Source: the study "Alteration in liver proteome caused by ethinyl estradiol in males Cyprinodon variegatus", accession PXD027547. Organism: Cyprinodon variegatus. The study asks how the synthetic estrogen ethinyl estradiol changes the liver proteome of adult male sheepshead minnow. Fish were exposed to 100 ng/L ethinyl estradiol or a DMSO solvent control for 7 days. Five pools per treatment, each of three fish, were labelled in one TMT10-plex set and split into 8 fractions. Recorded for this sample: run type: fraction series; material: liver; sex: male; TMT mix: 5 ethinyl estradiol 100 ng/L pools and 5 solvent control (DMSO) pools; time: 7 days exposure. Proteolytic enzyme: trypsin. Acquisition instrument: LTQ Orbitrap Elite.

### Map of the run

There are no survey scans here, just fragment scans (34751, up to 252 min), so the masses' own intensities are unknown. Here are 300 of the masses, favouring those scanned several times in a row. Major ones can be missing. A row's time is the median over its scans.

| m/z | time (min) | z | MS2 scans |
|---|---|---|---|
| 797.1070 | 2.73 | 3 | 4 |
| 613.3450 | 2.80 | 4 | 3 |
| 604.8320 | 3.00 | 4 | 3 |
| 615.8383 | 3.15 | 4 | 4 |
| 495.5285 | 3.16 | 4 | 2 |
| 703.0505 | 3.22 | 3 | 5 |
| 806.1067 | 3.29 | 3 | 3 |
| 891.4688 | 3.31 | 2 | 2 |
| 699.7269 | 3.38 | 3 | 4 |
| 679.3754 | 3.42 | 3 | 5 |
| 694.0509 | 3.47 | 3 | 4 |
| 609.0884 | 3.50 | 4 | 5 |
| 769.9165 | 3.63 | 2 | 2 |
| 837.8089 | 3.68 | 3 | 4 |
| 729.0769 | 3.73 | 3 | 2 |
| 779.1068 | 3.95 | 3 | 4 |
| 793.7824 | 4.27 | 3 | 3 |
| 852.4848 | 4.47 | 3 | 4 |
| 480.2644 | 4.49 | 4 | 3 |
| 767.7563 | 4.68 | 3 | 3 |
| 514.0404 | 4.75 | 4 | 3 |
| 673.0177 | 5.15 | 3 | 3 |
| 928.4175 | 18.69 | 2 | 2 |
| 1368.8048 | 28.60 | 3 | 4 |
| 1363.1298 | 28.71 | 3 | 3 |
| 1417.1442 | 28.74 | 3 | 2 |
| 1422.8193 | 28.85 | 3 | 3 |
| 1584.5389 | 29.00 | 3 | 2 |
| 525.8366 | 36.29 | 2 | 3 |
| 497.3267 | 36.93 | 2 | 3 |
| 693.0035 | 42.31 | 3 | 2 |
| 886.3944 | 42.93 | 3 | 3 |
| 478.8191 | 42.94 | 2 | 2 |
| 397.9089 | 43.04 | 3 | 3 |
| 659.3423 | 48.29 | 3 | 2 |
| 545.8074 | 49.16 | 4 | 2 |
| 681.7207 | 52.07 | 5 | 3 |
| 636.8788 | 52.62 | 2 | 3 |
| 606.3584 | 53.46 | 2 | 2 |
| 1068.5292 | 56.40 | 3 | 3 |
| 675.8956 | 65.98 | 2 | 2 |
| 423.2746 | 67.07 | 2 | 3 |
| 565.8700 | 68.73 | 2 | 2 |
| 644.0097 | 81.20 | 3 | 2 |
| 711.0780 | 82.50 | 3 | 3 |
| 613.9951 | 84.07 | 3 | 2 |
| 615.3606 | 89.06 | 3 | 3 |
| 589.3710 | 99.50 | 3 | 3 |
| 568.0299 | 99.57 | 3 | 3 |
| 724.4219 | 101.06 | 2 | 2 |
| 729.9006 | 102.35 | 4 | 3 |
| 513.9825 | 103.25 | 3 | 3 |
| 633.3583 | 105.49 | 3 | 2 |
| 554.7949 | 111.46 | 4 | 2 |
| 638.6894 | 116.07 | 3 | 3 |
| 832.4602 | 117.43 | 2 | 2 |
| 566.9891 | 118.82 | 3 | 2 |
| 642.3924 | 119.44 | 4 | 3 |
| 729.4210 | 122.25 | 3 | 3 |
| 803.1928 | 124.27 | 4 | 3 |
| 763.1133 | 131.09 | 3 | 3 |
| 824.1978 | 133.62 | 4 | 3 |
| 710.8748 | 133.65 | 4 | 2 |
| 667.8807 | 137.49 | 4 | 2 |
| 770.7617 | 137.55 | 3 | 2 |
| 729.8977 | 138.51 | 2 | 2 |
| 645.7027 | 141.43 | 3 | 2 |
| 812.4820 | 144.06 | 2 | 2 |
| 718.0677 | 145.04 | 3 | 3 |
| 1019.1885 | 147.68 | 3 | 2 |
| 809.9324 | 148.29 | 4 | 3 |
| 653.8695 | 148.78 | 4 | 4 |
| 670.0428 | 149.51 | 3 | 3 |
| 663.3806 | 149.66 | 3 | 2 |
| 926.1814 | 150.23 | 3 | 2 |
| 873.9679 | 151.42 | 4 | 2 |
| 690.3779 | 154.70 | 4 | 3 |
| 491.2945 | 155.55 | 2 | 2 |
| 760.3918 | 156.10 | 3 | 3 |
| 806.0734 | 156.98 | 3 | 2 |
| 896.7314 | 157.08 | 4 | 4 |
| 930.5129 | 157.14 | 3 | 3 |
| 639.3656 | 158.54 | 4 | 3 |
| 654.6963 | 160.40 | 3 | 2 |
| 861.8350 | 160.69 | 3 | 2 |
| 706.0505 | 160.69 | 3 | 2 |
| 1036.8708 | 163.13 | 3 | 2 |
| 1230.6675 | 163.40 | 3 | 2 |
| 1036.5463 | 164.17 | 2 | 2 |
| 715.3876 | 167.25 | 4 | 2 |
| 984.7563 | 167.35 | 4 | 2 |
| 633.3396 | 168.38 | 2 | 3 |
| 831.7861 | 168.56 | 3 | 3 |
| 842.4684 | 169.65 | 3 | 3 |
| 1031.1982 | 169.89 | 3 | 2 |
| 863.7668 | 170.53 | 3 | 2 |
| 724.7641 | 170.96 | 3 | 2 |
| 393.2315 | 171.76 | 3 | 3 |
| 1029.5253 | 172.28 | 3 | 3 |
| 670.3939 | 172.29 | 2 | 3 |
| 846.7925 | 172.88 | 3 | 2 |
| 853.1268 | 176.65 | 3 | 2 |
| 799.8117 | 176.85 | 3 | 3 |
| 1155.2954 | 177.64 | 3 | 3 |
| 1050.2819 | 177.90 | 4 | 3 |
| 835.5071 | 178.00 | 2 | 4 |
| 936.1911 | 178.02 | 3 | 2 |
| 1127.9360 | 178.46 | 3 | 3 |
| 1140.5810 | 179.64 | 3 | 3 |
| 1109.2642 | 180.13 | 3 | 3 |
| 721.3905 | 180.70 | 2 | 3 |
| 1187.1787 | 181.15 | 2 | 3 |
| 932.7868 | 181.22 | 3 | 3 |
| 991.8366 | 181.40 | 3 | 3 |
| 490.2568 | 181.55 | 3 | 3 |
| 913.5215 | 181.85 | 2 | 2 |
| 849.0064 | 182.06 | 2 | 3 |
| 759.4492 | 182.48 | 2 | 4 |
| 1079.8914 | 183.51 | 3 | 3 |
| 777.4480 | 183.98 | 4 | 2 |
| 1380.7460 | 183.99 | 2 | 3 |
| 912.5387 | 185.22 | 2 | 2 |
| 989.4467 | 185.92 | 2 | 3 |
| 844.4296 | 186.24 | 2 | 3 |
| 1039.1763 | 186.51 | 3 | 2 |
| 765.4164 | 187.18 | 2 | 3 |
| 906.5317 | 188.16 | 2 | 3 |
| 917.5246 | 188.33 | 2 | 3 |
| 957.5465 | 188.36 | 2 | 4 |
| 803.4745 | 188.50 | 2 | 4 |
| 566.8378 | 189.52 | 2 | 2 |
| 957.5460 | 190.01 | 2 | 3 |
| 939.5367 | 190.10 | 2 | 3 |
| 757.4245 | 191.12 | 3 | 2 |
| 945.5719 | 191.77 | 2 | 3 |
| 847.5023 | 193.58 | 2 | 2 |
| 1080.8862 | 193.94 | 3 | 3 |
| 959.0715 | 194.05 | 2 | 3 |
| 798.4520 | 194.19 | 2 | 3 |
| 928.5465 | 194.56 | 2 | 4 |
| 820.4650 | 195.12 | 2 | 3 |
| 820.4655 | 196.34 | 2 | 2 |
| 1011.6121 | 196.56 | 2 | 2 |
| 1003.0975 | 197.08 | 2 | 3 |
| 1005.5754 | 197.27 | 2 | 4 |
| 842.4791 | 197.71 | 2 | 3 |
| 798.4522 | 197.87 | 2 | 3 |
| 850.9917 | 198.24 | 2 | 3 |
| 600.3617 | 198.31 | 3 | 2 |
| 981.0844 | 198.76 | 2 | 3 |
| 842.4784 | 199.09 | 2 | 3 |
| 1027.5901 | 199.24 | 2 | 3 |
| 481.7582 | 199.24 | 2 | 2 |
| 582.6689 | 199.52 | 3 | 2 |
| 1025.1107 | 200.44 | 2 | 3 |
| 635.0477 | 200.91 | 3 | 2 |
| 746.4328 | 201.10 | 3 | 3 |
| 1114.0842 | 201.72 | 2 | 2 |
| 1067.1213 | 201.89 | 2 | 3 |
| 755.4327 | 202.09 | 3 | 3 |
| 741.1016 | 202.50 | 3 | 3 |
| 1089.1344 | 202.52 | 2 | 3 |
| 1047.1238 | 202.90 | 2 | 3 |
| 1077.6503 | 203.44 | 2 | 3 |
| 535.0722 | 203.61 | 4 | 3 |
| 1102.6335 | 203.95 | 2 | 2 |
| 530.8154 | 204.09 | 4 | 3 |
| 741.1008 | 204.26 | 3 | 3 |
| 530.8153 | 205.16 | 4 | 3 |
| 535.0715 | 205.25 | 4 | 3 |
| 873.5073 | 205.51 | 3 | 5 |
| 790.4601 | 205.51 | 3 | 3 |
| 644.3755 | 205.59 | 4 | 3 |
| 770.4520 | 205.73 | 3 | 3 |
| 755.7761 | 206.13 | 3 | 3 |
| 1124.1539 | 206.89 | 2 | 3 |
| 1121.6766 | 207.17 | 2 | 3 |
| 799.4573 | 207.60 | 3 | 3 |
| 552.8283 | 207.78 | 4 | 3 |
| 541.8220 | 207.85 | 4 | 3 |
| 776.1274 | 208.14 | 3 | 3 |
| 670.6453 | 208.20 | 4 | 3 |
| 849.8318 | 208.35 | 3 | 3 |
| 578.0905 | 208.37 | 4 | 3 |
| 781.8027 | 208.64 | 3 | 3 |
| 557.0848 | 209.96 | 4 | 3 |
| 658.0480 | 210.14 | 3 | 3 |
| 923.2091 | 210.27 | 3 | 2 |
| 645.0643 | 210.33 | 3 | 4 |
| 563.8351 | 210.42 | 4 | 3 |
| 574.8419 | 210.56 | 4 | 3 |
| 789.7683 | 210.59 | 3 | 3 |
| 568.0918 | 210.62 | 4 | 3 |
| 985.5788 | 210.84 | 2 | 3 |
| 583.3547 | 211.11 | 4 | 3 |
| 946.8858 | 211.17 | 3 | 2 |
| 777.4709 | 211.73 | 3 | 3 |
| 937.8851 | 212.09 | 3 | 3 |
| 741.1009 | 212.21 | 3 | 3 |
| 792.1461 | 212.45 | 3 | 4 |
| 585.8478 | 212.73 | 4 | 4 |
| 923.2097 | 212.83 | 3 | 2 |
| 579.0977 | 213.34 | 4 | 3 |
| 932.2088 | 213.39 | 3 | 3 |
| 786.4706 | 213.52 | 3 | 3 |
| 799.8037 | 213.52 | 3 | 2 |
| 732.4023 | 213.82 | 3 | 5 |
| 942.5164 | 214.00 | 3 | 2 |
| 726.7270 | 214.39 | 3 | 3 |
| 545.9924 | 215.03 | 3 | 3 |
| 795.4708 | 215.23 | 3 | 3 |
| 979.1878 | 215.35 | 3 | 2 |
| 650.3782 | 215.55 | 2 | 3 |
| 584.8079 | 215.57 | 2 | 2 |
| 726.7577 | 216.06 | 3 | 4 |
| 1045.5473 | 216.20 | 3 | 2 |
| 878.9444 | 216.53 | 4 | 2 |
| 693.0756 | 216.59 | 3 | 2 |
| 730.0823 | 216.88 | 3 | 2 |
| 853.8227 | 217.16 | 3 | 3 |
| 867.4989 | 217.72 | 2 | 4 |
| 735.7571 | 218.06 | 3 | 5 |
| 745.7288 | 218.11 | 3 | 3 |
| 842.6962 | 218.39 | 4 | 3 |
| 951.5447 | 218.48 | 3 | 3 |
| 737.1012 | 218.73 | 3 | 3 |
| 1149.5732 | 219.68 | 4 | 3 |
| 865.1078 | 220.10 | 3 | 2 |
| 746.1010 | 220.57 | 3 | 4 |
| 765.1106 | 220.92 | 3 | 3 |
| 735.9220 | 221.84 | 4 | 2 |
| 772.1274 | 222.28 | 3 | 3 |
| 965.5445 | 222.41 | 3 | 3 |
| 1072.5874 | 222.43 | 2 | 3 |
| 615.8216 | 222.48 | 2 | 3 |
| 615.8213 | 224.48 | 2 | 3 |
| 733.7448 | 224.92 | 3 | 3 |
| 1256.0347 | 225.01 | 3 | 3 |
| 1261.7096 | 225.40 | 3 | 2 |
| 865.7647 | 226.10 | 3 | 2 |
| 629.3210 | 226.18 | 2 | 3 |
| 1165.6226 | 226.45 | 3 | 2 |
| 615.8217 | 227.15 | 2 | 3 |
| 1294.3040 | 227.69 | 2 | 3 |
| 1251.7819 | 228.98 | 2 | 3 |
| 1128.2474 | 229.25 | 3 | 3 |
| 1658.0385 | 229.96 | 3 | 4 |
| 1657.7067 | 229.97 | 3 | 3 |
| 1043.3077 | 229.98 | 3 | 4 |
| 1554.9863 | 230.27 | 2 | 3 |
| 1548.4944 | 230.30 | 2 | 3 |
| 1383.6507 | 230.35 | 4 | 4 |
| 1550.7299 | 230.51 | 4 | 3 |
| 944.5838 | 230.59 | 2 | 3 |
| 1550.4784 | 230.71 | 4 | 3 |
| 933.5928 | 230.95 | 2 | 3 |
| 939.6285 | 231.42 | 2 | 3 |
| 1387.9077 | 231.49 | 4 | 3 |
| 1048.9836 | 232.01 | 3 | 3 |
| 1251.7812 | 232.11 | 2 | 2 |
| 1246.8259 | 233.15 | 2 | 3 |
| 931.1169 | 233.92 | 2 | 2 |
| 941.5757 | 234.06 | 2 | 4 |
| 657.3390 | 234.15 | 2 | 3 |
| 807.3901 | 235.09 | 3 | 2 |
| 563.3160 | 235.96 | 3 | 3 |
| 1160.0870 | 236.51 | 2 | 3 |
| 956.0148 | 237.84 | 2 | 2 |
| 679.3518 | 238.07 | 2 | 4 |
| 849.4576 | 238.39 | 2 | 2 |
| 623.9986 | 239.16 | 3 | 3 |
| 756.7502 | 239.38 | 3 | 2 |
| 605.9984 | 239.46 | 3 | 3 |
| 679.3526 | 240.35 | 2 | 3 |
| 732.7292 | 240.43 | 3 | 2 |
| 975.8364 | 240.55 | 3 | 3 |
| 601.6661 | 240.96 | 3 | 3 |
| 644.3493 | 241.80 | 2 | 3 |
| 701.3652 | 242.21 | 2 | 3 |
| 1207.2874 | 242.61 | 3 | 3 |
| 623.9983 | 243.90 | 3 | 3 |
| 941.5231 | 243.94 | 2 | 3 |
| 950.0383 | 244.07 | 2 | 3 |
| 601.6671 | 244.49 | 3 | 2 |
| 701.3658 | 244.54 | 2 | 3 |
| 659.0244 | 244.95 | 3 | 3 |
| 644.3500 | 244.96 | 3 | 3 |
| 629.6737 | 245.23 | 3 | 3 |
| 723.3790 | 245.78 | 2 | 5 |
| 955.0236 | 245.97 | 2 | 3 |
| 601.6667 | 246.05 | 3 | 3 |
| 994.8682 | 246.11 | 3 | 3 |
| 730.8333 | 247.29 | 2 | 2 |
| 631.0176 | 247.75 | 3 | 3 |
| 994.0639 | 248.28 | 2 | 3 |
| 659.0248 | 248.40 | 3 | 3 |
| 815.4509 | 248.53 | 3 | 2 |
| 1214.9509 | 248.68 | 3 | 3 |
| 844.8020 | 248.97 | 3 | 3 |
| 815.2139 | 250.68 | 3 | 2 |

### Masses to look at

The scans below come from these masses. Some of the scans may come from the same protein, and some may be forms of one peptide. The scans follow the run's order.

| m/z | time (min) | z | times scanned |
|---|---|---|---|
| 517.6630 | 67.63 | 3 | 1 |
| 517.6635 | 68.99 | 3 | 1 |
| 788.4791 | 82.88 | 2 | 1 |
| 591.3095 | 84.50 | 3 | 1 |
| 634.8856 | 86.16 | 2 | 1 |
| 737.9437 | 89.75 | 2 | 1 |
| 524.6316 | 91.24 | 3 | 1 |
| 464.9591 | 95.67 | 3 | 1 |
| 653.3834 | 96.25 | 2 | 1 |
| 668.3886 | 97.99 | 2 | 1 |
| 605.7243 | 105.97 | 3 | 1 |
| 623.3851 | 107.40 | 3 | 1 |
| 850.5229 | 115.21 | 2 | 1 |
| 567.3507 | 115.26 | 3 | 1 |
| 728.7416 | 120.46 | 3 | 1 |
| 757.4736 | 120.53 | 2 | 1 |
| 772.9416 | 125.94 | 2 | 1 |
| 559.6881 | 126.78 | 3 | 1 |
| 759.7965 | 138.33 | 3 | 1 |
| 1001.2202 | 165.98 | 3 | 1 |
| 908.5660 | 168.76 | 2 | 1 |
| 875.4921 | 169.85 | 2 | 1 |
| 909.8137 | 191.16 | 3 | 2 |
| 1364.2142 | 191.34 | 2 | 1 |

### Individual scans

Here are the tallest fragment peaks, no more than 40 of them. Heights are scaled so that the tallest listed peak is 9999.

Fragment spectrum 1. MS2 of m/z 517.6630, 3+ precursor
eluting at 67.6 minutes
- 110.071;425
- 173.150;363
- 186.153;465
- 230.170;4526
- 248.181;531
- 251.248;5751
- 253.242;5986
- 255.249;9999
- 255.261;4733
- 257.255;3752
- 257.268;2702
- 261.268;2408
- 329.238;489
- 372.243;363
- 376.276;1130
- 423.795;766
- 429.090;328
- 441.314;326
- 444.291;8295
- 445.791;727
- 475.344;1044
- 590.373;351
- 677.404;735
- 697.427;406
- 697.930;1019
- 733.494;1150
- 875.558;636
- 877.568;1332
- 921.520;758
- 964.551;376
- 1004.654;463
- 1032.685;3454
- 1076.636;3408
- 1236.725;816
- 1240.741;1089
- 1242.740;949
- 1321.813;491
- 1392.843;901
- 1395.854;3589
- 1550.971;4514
Explained peaks:
- 376.276: y1
- 475.344: y2
- 590.373: y3
- 677.404: y4
- 964.551: y7
- 1076.636: b6
- 372.243: b3-H2O++
- 733.494: a3
- 1550.971: parent
- 230.170: tag ion
Proposed sequence: (tmt)-K(tmt)SSLSDVK(tmt) [85%] or something else [15%]

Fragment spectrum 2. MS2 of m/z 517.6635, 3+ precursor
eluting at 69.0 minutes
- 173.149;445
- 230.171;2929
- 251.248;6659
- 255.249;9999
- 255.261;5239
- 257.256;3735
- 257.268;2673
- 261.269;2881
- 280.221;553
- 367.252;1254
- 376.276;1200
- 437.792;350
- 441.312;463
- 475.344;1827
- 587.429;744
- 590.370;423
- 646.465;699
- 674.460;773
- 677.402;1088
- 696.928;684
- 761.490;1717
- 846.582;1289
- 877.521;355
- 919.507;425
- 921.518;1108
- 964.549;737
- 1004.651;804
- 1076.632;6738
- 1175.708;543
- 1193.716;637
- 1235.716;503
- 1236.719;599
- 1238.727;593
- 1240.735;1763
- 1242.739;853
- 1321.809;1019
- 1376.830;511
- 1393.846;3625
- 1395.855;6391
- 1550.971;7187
Same precursor as scan 1. Shared peaks include scan 1's b6, y1, y2, y3, y4 and y7.
Explained peaks:
- 376.276: y1
- 475.344: y2
- 590.370: y3
- 677.402: y4
- 877.521: y6
- 964.549: y7
- 587.429: b1
- 674.460: b2
- 761.490: b3
- 437.792: b4++
- 1076.632: b6
- 1175.708: b7
- 646.465: a2
- 1550.971: parent
- 230.171: tag ion
Proposed sequence: (tmt)-K(tmt)SSLSDVK(tmt) [99%]

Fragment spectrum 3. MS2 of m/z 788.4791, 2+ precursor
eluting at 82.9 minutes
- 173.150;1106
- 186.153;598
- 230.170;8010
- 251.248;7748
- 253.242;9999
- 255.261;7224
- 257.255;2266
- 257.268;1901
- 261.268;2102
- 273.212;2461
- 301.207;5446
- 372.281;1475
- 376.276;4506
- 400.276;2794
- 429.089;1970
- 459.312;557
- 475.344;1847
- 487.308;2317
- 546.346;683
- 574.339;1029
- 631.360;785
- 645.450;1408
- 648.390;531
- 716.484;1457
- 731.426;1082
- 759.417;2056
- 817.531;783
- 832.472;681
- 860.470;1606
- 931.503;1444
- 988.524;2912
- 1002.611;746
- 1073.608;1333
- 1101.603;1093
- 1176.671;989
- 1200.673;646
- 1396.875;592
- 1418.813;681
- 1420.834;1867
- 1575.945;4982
Explained peaks:
- 376.276: y1
- 475.344: y2
- 645.450: y4
- 716.484: y5
- 817.531: y6
- 1002.611: y8
- 1176.671: y10
- 301.207: b1
- 400.276: b2
- 487.308: b3
- 574.339: b4
- 631.360: b5
- 759.417: b6
- 860.470: b7
- 931.503: b8
- 988.524: b9
- 1101.603: b10
- 1200.673: b11
- 273.212: a1
- 372.281: a2
- 459.312: a3
- 546.346: a4
- 731.426: a6
- 832.472: a7
- 1073.608: a10
- 1575.945: parent
- 230.170: tag ion
Proposed sequence: (tmt)-AVSSGQTAGLVK(tmt) [99%]

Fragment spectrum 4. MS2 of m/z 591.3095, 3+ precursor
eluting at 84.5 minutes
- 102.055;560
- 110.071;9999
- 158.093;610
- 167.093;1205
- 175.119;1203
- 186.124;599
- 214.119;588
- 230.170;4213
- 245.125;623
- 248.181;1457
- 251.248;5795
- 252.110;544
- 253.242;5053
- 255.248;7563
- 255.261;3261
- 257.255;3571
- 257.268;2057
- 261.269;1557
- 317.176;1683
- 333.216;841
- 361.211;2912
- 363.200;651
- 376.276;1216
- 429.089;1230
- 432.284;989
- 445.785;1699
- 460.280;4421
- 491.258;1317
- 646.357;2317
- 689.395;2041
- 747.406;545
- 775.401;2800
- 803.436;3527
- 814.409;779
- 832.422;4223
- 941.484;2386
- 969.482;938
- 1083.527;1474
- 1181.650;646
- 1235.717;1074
Explained peaks:
- 175.119: y1
- 363.200: y3
- 491.258: y4
- 689.395: y6
- 803.436: y7
- 361.211: b1
- 460.280: b2
- 646.357: b3
- 775.401: b4
- 832.422: b5
- 969.482: b6
- 1083.527: b7
- 158.093: y1-NH3
- 245.125: y2-NH3
- 814.409: b5-H2O
- 333.216: a1
- 432.284: a2
- 747.406: a4
- 941.484: a6
- 186.124: int. NV-CO
- 214.119: int. NV
- 252.110: int. HN
- 102.055: Imm-E
- 110.071: Imm-H
- 230.170: tag ion
Proposed sequence: (tmt)-MVWEGHNVVQTSR [99%]

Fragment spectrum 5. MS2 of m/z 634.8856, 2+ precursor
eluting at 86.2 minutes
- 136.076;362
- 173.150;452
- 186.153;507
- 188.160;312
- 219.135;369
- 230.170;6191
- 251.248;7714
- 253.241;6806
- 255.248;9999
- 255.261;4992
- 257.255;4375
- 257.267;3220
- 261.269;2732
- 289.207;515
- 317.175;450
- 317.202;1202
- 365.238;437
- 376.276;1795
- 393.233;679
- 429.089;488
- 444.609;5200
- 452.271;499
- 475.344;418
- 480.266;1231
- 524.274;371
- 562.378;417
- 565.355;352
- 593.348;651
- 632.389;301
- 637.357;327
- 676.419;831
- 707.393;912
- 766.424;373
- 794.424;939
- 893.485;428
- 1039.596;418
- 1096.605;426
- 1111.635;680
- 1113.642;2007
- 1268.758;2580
Explained peaks:
- 376.276: y1
- 475.344: y2
- 562.378: y3
- 676.419: y4
- 317.202: b1
- 480.266: b2
- 593.348: b3
- 707.393: b4
- 794.424: b5
- 893.485: b6
- 289.207: a1
- 452.271: a2
- 565.355: a3
- 766.424: a5
- 1268.758: parent
- 136.076: Imm-Y
- 230.170: tag ion
Proposed sequence: (tmt)-SYLNSVK(tmt) [90%]

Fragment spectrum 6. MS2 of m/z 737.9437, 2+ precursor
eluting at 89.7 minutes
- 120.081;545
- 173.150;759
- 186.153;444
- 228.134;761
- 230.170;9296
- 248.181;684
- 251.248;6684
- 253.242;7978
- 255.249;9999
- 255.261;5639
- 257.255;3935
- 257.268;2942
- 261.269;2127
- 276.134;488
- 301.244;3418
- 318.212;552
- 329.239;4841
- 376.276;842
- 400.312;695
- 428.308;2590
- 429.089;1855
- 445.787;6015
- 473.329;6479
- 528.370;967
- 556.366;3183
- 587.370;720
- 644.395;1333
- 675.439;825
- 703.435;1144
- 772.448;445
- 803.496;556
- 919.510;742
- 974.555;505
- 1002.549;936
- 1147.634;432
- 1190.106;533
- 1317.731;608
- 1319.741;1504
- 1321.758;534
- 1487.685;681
Explained peaks:
- 376.276: y1
- 473.329: y2
- 587.370: y3
- 644.395: y4
- 772.448: y5
- 919.510: y6
- 329.239: b1
- 428.308: b2
- 556.366: b3
- 703.435: b4
- 1002.549: b7
- 301.244: a1
- 400.312: a2
- 528.370: a3
- 675.439: a4
- 120.081: Imm-F
- 230.170: tag ion
Proposed sequence: (tmt)-VVQFQGNPK(tmt) [99%]

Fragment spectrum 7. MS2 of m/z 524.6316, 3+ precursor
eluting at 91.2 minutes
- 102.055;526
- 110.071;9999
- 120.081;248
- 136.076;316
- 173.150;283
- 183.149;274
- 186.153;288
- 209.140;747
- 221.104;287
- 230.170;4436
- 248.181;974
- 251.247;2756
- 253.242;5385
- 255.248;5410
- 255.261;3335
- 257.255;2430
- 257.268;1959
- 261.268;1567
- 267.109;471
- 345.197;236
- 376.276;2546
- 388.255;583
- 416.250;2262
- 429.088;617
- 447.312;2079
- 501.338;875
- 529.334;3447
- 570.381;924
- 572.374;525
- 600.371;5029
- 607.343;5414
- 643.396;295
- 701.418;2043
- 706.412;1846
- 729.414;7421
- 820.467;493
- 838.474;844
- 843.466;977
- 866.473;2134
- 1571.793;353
Explained peaks:
- 376.276: y1
- 447.312: y2
- 607.343: y3
- 706.412: y4
- 843.466: y5
- 416.250: b1
- 529.334: b2
- 600.371: b3
- 729.414: b4
- 866.473: b5
- 345.197: y4-NH3++
- 388.255: a1
- 501.338: a2
- 572.374: a3
- 701.418: a4
- 838.474: a5
- 267.109: int. EH
- 102.055: Imm-E
- 110.071: Imm-H
- 230.170: tag ion
Proposed sequence: (tmt)-WLAEHVC(cam)AK(tmt) [99%]

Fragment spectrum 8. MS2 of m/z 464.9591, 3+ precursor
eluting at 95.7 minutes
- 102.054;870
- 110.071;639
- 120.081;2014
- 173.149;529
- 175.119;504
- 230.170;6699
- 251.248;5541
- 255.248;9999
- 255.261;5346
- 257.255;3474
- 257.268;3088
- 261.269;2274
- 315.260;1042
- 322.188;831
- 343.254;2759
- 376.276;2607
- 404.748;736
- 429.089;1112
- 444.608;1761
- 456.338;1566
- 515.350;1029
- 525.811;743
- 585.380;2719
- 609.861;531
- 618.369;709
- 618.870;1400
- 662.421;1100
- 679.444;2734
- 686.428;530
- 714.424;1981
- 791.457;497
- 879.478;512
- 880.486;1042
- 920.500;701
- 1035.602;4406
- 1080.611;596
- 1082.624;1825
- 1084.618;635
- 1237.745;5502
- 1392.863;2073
Explained peaks:
- 376.276: y1
- 679.444: y3
- 404.748: y4++
- 525.811: y6++
- 343.254: b1
- 456.338: b2
- 585.380: b3
- 714.424: b4
- 515.350: y2-NH3
- 662.421: y3-NH3
- 791.457: y4-NH3
- 920.500: y5-NH3
- 315.260: a1
- 686.428: a4
- 1392.863: parent
- 102.054: Imm-E
- 120.081: Imm-F
- 230.170: tag ion
Proposed sequence: (tmt)-IIEEFRK(tmt) [98%]

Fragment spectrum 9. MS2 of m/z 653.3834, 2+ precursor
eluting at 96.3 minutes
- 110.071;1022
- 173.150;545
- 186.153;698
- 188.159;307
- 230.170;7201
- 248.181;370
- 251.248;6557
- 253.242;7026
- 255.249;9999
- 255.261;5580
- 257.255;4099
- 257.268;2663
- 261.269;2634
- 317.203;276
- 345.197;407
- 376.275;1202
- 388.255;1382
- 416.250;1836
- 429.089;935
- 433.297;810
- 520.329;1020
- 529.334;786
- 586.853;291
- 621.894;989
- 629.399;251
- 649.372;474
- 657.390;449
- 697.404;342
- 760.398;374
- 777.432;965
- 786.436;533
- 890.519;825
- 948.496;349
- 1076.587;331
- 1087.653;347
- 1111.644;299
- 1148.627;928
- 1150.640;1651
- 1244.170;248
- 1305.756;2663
Explained peaks:
- 376.275: y1
- 433.297: y2
- 520.329: y3
- 649.372: y4
- 777.432: y5
- 890.519: y6
- 416.250: b1
- 529.334: b2
- 657.390: b3
- 786.436: b4
- 760.398: y5-NH3
- 388.255: a1
- 629.399: a3
- 1305.756: parent
- 230.170: tag ion
Proposed sequence: (tmt)-WLQESGK(tmt) [99%]

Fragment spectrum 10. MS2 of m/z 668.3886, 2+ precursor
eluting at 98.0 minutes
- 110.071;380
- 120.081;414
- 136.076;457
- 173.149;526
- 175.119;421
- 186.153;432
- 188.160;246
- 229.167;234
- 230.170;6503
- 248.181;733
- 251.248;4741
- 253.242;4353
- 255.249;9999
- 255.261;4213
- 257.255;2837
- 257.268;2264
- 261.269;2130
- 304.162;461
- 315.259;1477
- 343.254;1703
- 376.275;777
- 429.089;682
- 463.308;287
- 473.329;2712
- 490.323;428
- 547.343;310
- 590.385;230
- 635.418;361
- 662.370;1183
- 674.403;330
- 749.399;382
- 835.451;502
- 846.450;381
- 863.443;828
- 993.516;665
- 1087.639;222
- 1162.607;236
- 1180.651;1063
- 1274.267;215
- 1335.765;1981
Explained peaks:
- 376.275: y1
- 473.329: y2
- 674.403: y4
- 846.450: y6
- 993.516: y7
- 343.254: b1
- 490.323: b2
- 547.343: b3
- 662.370: b4
- 749.399: b5
- 863.443: b6
- 315.259: a1
- 835.451: a6
- 1335.765: parent
- 120.081: Imm-F
- 230.170: tag ion
Proposed sequence: (tmt)-LFGDSNPK(tmt) [99%]

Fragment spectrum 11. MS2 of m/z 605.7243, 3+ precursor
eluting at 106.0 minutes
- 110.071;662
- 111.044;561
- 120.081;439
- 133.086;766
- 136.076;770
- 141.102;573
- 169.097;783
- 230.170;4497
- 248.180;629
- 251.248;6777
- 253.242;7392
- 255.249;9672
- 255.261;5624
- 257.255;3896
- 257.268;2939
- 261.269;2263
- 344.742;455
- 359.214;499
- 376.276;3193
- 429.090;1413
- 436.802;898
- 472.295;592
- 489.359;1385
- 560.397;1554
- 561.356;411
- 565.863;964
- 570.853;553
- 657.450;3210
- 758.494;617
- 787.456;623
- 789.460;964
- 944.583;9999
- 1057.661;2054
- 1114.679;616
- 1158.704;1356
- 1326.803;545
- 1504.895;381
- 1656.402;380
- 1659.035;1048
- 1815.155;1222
Explained peaks:
- 376.276: y1
- 489.359: y2
- 560.397: y3
- 657.450: y4
- 758.494: y5
- 359.214: b1
- 944.583: b4
- 1057.661: b5
- 1158.704: b6
- 1326.803: b8
- 570.853: b6-H2O++
- 1815.155: parent
- 230.170: tag ion
Proposed sequence: (tmt)-EK(tmt)LDLTPAIK(tmt) [99%]

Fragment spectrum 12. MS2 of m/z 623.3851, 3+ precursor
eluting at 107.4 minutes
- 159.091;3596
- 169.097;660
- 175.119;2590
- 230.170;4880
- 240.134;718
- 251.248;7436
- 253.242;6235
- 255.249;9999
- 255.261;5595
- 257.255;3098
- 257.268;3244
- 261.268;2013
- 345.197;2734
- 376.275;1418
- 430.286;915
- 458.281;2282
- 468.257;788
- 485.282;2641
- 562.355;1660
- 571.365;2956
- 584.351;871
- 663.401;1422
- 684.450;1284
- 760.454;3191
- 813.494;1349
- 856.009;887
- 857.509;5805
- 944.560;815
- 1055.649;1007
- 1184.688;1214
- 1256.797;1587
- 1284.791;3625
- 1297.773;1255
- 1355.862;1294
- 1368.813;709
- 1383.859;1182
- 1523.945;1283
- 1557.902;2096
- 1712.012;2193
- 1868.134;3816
Explained peaks:
- 175.119: y1
- 485.282: y5
- 584.351: y6
- 1055.649: y8
- 1184.688: y9
- 1297.773: y10
- 1523.945: y12
- 345.197: b1
- 458.281: b2
- 571.365: b3
- 684.450: b4
- 813.494: b5
- 1284.791: b7
- 1383.859: b8
- 468.257: y5-NH3
- 430.286: a2
- 1256.797: a7
- 1355.862: a8
- 1868.134: parent
- 240.134: int. PAA
- 230.170: tag ion
Proposed sequence: (tmt)-DLLLENK(tmt)VPAAAR [99%]

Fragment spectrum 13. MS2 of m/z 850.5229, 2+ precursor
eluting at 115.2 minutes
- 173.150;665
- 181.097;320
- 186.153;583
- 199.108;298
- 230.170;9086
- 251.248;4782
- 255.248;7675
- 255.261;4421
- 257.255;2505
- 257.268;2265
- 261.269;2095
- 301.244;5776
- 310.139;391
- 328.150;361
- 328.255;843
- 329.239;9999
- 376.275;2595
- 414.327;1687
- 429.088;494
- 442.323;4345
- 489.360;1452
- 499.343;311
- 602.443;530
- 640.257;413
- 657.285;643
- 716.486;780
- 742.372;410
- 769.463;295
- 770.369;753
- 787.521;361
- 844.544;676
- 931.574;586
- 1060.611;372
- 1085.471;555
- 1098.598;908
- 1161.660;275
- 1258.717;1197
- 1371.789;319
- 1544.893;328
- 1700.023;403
Explained peaks:
- 376.275: y1
- 489.360: y2
- 602.443: y3
- 716.486: y4
- 787.521: y5
- 844.544: y6
- 931.574: y7
- 1060.611: y8
- 1161.660: y9
- 1258.717: y10
- 1371.789: y11
- 329.239: b1
- 442.323: b2
- 769.463: b5
- 1098.598: b9
- 301.244: a1
- 414.327: a2
- 1700.023: parent
- 181.097: int. PT-H2O
- 199.108: int. PT
- 310.139: int. PTE-H2O
- 328.150: int. PTE
- 230.170: tag ion
Proposed sequence: (tmt)-VIPTESGANIIK(tmt) [99%]

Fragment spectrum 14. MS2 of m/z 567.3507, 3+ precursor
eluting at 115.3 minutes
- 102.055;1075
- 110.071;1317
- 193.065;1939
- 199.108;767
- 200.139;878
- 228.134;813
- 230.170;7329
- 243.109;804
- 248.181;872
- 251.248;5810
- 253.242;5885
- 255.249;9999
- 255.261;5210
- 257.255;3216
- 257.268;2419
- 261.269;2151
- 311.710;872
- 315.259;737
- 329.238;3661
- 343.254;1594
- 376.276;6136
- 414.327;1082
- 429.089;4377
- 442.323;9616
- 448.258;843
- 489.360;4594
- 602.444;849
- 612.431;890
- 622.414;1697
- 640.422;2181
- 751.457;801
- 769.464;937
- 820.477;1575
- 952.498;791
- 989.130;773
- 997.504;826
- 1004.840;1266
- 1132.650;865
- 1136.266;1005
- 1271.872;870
The same neutral mass as scan 13, in a different charge state and at about the same time. Recurring here: that scan's b1, b2, b5, y1, y2 and y3.
Explained peaks:
- 376.276: y1
- 489.360: y2
- 602.444: y3
- 329.238: b1
- 442.323: b2
- 640.422: b4
- 769.464: b5
- 622.414: b4-H2O
- 751.457: b5-H2O
- 414.327: a2
- 612.431: a4
- 243.109: int. GAN
- 102.055: Imm-E
- 230.170: tag ion
Proposed sequence: (tmt)-VIPTESGANIIK(tmt) [99%]

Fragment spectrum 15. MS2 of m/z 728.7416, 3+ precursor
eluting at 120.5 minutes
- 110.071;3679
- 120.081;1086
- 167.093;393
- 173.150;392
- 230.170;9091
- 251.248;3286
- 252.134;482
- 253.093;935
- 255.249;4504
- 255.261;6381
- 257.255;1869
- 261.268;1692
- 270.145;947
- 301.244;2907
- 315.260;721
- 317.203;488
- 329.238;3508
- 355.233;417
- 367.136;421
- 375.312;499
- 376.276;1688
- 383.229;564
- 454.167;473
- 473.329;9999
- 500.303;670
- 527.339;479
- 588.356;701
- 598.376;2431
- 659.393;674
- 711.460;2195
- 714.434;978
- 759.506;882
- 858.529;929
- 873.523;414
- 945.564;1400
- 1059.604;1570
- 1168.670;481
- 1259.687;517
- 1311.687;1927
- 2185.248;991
Explained peaks:
- 376.276: y1
- 473.329: y2
- 588.356: y3
- 659.393: y4
- 873.523: y6
- 329.238: b1
- 527.339: b3
- 598.376: b4
- 711.460: b5
- 858.529: b6
- 945.564: b7
- 1059.604: b9
- 1311.687: b11
- 301.244: a1
- 252.134: int. PTA-H2O
- 253.093: int. HD
- 270.145: int. PTA
- 367.136: int. GGHD
- 383.229: int. PTAL
- 110.071: Imm-H
- 120.081: Imm-F
- 230.170: tag ion
Proposed sequence: (tmt)-VPTALFSGGHDTLADPK(tmt) [99%]
Another precursor seems to contribute: (tmt)-VGNLTIVAQDADNLK(tmt)R, 3+, precursor 729.10. Ions: b3 500.303, b5 714.434, y4 759.506, y9 1259.687

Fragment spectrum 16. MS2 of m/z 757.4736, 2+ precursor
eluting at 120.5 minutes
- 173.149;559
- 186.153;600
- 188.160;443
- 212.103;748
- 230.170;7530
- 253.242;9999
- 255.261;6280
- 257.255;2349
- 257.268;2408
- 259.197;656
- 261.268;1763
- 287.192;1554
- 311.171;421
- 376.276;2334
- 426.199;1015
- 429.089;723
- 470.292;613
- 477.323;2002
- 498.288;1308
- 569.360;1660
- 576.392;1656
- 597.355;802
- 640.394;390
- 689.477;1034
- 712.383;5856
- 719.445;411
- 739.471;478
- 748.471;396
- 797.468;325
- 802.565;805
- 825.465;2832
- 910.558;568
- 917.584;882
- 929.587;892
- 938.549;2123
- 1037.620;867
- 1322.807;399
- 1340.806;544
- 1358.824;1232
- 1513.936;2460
Explained peaks:
- 376.276: y1
- 477.323: y2
- 576.392: y3
- 689.477: y4
- 802.565: y5
- 917.584: y6
- 287.192: b1
- 498.288: b3
- 597.355: b4
- 712.383: b5
- 825.465: b6
- 938.549: b7
- 1037.620: b8
- 259.197: a1
- 470.292: a3
- 569.360: a4
- 797.468: a6
- 910.558: a7
- 748.471: parent-H2O++
- 1513.936: parent
- 311.171: int. PNV
- 426.199: int. PNVD
- 230.170: tag ion
Proposed sequence: (tmt)-GPNVDLLVTK(tmt) [99%]

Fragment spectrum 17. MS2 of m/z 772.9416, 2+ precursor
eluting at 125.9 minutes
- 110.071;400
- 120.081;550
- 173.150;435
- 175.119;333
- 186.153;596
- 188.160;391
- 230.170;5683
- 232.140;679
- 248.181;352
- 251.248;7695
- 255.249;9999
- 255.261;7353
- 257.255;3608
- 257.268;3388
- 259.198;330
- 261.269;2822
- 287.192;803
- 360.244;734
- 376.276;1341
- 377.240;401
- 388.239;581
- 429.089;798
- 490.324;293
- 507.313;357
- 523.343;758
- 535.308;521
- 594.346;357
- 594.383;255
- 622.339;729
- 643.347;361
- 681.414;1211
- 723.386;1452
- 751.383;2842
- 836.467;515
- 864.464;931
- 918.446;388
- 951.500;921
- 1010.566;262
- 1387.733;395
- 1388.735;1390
Explained peaks:
- 376.276: y1
- 523.343: y2
- 594.383: y3
- 681.414: y4
- 1010.566: y7
- 287.192: b1
- 388.239: b2
- 535.308: b3
- 622.339: b4
- 751.383: b5
- 864.464: b6
- 951.500: b7
- 259.198: a1
- 360.244: a2
- 507.313: a3
- 594.346: a4
- 723.386: a5
- 836.467: a6
- 120.081: Imm-F
- 230.170: tag ion
Proposed sequence: (tmt)-GTFSEISAFK(tmt) [99%]

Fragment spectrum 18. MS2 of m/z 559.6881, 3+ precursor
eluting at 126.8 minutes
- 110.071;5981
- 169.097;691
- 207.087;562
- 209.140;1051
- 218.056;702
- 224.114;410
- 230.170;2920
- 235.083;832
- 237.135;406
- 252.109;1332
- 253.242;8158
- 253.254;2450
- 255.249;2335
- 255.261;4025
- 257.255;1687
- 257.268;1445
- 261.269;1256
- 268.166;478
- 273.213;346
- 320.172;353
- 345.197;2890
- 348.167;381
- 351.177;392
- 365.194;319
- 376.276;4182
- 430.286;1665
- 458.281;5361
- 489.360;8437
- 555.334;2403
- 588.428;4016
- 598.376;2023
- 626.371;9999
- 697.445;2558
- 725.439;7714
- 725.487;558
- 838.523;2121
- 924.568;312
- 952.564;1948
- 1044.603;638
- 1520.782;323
Explained peaks:
- 376.276: y1
- 489.360: y2
- 588.428: y3
- 725.487: y4
- 345.197: b1
- 458.281: b2
- 555.334: b3
- 626.371: b4
- 725.439: b5
- 838.523: b6
- 952.564: b7
- 430.286: a2
- 598.376: a4
- 697.445: a5
- 924.568: a7
- 169.097: int. PA
- 209.140: int. HV-CO
- 224.114: int. NH-CO
- 237.135: int. HV
- 252.109: int. NH
- 268.166: int. PAV
- 351.177: int. NHV
- 365.194: int. INH
- 110.071: Imm-H
- 230.170: tag ion
Proposed sequence: (tmt)-DLPAVINHVLK(tmt) [99%]

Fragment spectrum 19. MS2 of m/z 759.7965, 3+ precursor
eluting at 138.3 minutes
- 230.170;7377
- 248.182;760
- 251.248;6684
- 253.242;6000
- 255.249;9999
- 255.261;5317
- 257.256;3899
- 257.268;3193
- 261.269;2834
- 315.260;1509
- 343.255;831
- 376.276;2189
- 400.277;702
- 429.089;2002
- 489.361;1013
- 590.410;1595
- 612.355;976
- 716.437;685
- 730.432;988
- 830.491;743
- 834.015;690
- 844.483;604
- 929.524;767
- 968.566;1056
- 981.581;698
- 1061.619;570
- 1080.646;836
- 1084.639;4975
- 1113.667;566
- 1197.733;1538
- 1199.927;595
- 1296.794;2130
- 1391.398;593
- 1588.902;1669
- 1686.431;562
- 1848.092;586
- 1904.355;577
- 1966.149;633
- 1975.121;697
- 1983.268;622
Explained peaks:
- 376.276: y1
- 489.361: y2
- 590.410: y3
- 981.581: y6
- 1080.646: y7
- 343.255: b1
- 400.277: b2
- 612.355: b4
- 1084.639: b6
- 1197.733: b7
- 1296.794: b8
- 730.432: b9++
- 1588.902: b10
- 844.483: b11++
- 315.260: a1
- 230.170: tag ion
Proposed sequence: (tmt)-IGPDK(tmt)DIVYEVTLK(tmt) [99%]

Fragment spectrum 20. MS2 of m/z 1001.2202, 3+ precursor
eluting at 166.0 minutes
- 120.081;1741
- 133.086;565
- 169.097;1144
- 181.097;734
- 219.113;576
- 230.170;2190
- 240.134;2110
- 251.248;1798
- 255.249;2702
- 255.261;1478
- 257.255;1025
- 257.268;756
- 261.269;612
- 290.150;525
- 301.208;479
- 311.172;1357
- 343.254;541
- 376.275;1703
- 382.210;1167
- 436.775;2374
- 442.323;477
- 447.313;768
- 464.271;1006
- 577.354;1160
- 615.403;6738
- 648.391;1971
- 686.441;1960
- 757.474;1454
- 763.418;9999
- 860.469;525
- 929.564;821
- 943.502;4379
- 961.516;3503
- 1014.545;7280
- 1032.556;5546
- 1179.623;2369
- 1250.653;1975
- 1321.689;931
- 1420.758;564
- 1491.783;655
Explained peaks:
- 376.275: y1
- 447.313: y2
- 615.403: y4
- 686.441: y5
- 757.474: y6
- 929.564: y8
- 301.208: b1
- 464.271: b2
- 577.354: b3
- 648.391: b4
- 763.418: b5
- 860.469: b6
- 961.516: b7
- 1032.556: b8
- 1179.623: b9
- 1250.653: b10
- 1321.689: b11
- 1420.758: b12
- 943.502: b7-H2O
- 1014.545: b8-H2O
- 169.097: int. AP
- 219.113: int. AF
- 240.134: int. AAP
- 290.150: int. AFA
- 311.172: int. AAPA
- 382.210: int. PAAAA
- 120.081: Imm-F
- 230.170: tag ion
Proposed sequence: (tmt)-AYLADPTAFAAVAAPAAAAETAAAPAAK(tmt) [99%]

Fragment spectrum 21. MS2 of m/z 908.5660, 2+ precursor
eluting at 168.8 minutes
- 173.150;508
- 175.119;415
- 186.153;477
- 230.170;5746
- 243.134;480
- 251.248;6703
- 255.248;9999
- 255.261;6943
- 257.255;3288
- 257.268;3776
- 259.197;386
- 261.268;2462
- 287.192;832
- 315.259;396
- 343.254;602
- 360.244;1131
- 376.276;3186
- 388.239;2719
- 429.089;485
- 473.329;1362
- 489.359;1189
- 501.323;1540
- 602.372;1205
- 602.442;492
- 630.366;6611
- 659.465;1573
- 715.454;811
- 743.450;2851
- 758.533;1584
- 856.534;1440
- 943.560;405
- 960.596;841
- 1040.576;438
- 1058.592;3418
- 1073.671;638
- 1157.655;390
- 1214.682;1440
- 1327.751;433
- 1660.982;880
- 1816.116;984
Explained peaks:
- 376.276: y1
- 489.359: y2
- 602.442: y3
- 659.465: y4
- 758.533: y5
- 960.596: y7
- 1073.671: y8
- 287.192: b1
- 388.239: b2
- 501.323: b3
- 630.366: b4
- 743.450: b5
- 856.534: b6
- 943.560: b7
- 1058.592: b8
- 1157.655: b9
- 1214.682: b10
- 1040.576: b8-H2O
- 259.197: a1
- 360.244: a2
- 473.329: a3
- 602.372: a4
- 715.454: a5
- 1816.116: parent
- 243.134: int. IE
- 230.170: tag ion
Proposed sequence: (tmt)-GTIEILSDVGLIK(tmt) [99%]

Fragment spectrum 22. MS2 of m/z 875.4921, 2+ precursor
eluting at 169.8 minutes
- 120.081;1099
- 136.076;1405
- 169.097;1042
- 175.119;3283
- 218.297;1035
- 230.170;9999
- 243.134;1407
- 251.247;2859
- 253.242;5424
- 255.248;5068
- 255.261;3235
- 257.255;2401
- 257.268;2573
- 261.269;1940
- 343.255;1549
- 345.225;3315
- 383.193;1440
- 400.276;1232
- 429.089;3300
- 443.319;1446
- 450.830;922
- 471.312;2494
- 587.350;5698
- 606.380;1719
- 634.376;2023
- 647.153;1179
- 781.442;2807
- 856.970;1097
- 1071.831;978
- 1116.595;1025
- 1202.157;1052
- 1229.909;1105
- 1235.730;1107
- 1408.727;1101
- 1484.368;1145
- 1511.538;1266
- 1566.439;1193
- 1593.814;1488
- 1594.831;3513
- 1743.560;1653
Explained peaks:
- 175.119: y1
- 345.225: y3
- 587.350: y5
- 1116.595: y10
- 343.255: b1
- 400.276: b2
- 471.312: b3
- 634.376: b4
- 781.442: b5
- 443.319: a3
- 606.380: a4
- 383.193: int. PAVD
- 120.081: Imm-F
- 136.076: Imm-Y
- 230.170: tag ion
Proposed sequence: (tmt)-IGAYFPAVDLEGLR [95%]

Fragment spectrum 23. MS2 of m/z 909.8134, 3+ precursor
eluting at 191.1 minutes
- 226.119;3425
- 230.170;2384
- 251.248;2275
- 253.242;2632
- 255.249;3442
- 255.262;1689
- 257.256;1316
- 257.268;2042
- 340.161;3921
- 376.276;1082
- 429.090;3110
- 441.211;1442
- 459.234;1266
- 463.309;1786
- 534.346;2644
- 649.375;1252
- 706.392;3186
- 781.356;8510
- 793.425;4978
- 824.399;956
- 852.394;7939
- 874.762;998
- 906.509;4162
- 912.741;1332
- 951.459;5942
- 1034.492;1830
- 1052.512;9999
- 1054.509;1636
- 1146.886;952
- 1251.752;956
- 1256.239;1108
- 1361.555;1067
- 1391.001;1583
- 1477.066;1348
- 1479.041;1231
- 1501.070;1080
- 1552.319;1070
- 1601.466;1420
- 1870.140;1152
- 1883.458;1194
Explained peaks:
- 376.276: y1
- 463.309: y2
- 534.346: y3
- 649.375: y4
- 706.392: y5
- 793.425: y6
- 906.509: y7
- 781.356: b5
- 852.394: b6
- 951.459: b7
- 1052.512: b8
- 1034.492: b8-H2O
- 824.399: a6
- 226.119: int. PQ
- 340.161: int. PQN
- 441.211: int. TPQN
- 230.170: tag ion
Proposed sequence: (tmt)-DYTGDAVTPQNFLAVLSGDASK(tmt) [99%]

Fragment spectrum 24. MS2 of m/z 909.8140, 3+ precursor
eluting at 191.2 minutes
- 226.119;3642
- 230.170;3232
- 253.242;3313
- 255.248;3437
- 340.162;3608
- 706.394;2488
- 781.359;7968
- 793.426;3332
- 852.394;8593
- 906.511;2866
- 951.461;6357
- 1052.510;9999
Same precursor as scan 23 and at about the same time. Recurring here: scan 23's b5, b6, b7, b8, y5, y6 and y7.
Explained peaks:
- 706.394: y5
- 793.426: y6
- 906.511: y7
- 781.359: b5
- 852.394: b6
- 951.461: b7
- 1052.510: b8
- 226.119: int. PQ
- 340.162: int. PQN
- 230.170: tag ion
Proposed sequence: (tmt)-DYTGDAVTPQNFLAVLSGDASK(tmt) [90%]

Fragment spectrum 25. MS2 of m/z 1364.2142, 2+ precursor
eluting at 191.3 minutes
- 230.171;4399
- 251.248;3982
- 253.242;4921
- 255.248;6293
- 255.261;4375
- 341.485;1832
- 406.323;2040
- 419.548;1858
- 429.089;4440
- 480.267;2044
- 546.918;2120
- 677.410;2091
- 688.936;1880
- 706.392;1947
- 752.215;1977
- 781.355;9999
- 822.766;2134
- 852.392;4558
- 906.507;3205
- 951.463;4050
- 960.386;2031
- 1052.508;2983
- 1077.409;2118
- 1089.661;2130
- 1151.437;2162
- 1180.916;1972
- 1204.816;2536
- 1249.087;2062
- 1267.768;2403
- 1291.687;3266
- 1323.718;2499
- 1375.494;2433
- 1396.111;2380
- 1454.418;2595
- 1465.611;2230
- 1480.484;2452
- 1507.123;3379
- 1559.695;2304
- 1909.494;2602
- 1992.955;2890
The same neutral mass as scan 23, at another charge and at about the same time. Shared peaks include that scan's b5, b6, b7, b8, y5 and y7.
Explained peaks:
- 706.392: y5
- 906.507: y7
- 781.355: b5
- 852.392: b6
- 951.463: b7
- 1052.508: b8
- 480.267: a2
- 230.171: tag ion
Proposed sequence: (tmt)-DYTGDAVTPQNFLAVLSGDASK(tmt) [90%]

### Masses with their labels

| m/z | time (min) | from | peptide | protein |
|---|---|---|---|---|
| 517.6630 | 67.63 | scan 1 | (tmt)-K(tmt)SSLSDVK(tmt) | Nucleoside diphosphate kinase (A0A3Q2DTG4) |
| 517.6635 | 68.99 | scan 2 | (tmt)-K(tmt)SSLSDVK(tmt) | Nucleoside diphosphate kinase (A0A3Q2DTG4) |
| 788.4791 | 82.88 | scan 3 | (tmt)-AVSSGQTAGLVK(tmt) | Inter-alpha-trypsin inhibitor heavy chain H3 (A0A3Q2E4T2) |
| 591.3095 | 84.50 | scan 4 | (tmt)-MVWEGHNVVQTSR | Nucleoside diphosphate kinase (A0A3Q2DTG4) |
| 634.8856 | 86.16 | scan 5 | (tmt)-SYLNSVK(tmt) | Lipase maturation factor (A0A3Q2D1I3) |
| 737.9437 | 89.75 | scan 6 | (tmt)-VVQFQGNPK(tmt) | Legumain (A0A3Q2DJY0) |
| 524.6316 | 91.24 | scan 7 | (tmt)-WLAEHVC(cam)AK(tmt) | Lipase (A0A3Q2GB36) |
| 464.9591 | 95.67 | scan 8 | (tmt)-IIEEFRK(tmt) | N-alpha-acetyltransferase 15, NatA auxiliary subunit (A0A3Q2C6J7) |
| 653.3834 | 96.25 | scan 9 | (tmt)-WLQESGK(tmt) | Host cell factor 1 (A0A3Q2DMP7) |
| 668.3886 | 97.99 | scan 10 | (tmt)-LFGDSNPK(tmt) | N-alpha-acetyltransferase 15, NatA auxiliary subunit (A0A3Q2C6J7) |
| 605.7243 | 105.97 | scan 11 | (tmt)-EK(tmt)LDLTPAIK(tmt) | peptidylprolyl isomerase (A0A3Q2CRC5) |
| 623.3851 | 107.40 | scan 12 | (tmt)-DLLLENK(tmt)VPAAAR | 60S acidic ribosomal protein P0 (A0A3Q2G9M8) |
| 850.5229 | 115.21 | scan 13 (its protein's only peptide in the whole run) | (tmt)-VIPTESGANIIK(tmt) | BAAT/Acyl-CoA thioester hydrolase C-terminal domain-containing protein (A0A3Q2E071) (rests on one peptide) |
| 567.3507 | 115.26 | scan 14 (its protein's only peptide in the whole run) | (tmt)-VIPTESGANIIK(tmt) | BAAT/Acyl-CoA thioester hydrolase C-terminal domain-containing protein (A0A3Q2E071) (rests on one peptide) |
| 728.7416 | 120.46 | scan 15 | (tmt)-VPTALFSGGHDTLADPK(tmt) | Lipase (A0A3Q2GB36) |
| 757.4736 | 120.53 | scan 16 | (tmt)-GPNVDLLVTK(tmt) | Inter-alpha-trypsin inhibitor heavy chain H3 (A0A3Q2E4T2) |
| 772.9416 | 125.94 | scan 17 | (tmt)-GTFSEISAFK(tmt) | Host cell factor 1 (A0A3Q2DMP7) |
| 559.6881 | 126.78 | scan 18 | (tmt)-DLPAVINHVLK(tmt) | Lipase (A0A3Q2GB36) |
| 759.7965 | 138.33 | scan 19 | (tmt)-IGPDK(tmt)DIVYEVTLK(tmt) | peptidylprolyl isomerase (A0A3Q2CRC5) |
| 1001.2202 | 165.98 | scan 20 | (tmt)-AYLADPTAFAAVAAPAAAAETAAAPAAK(tmt) | 60S acidic ribosomal protein P0 (A0A3Q2G9M8) |
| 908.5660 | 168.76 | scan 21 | (tmt)-GTIEILSDVGLIK(tmt) | 60S acidic ribosomal protein P0 (A0A3Q2G9M8) |
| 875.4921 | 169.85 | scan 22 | (tmt)-IGAYFPAVDLEGLR | Lipase maturation factor (A0A3Q2D1I3) |
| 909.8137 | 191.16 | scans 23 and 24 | (tmt)-DYTGDAVTPQNFLAVLSGDASK(tmt) | Legumain (A0A3Q2DJY0) |
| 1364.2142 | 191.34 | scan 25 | (tmt)-DYTGDAVTPQNFLAVLSGDASK(tmt) | Legumain (A0A3Q2DJY0) |

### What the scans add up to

- Scans 1, 2 and 4: 2 peptides of Nucleoside diphosphate kinase (A0A3Q2DTG4). These scans cover residues 41-48 and 120-132 of its 197 residues.
- Scans 3 and 16: 2 peptides of Inter-alpha-trypsin inhibitor heavy chain H3 (A0A3Q2E4T2). These scans cover residues 132-143 and 780-789 of its 922 residues.
- Scans 5 and 22: 2 peptides of Lipase maturation factor (A0A3Q2D1I3). These scans cover residues 78-84 and 455-468 of its 486 residues.
- Scans 6, 23, 24 and 25: 2 peptides of Legumain (A0A3Q2DJY0). These scans cover residues 104-125 and 281-289 of its 437 residues.
- Scans 7, 15 and 18: 3 peptides of Lipase (A0A3Q2GB36). These scans cover residues 141-151, 232-240 and 322-338 of its 386 residues.
- Scans 8 and 10: 2 peptides of N-alpha-acetyltransferase 15, NatA auxiliary subunit (A0A3Q2C6J7). These scans cover residues 170-176 and 740-747 of its 864 residues.
- Scans 9 and 17: 2 peptides of Host cell factor 1 (A0A3Q2DMP7). These scans cover residues 1579-1588 and 1702-1708 of its 1738 residues.
- Scans 11 and 19: 2 peptides of peptidylprolyl isomerase (A0A3Q2CRC5). These scans cover residues 235-248 and 263-272 of its 455 residues.
- Scans 12, 20 and 21: 3 peptides of 60S acidic ribosomal protein P0 (A0A3Q2G9M8). These scans cover residues 100-112, 150-162 and 267-294 of its 314 residues.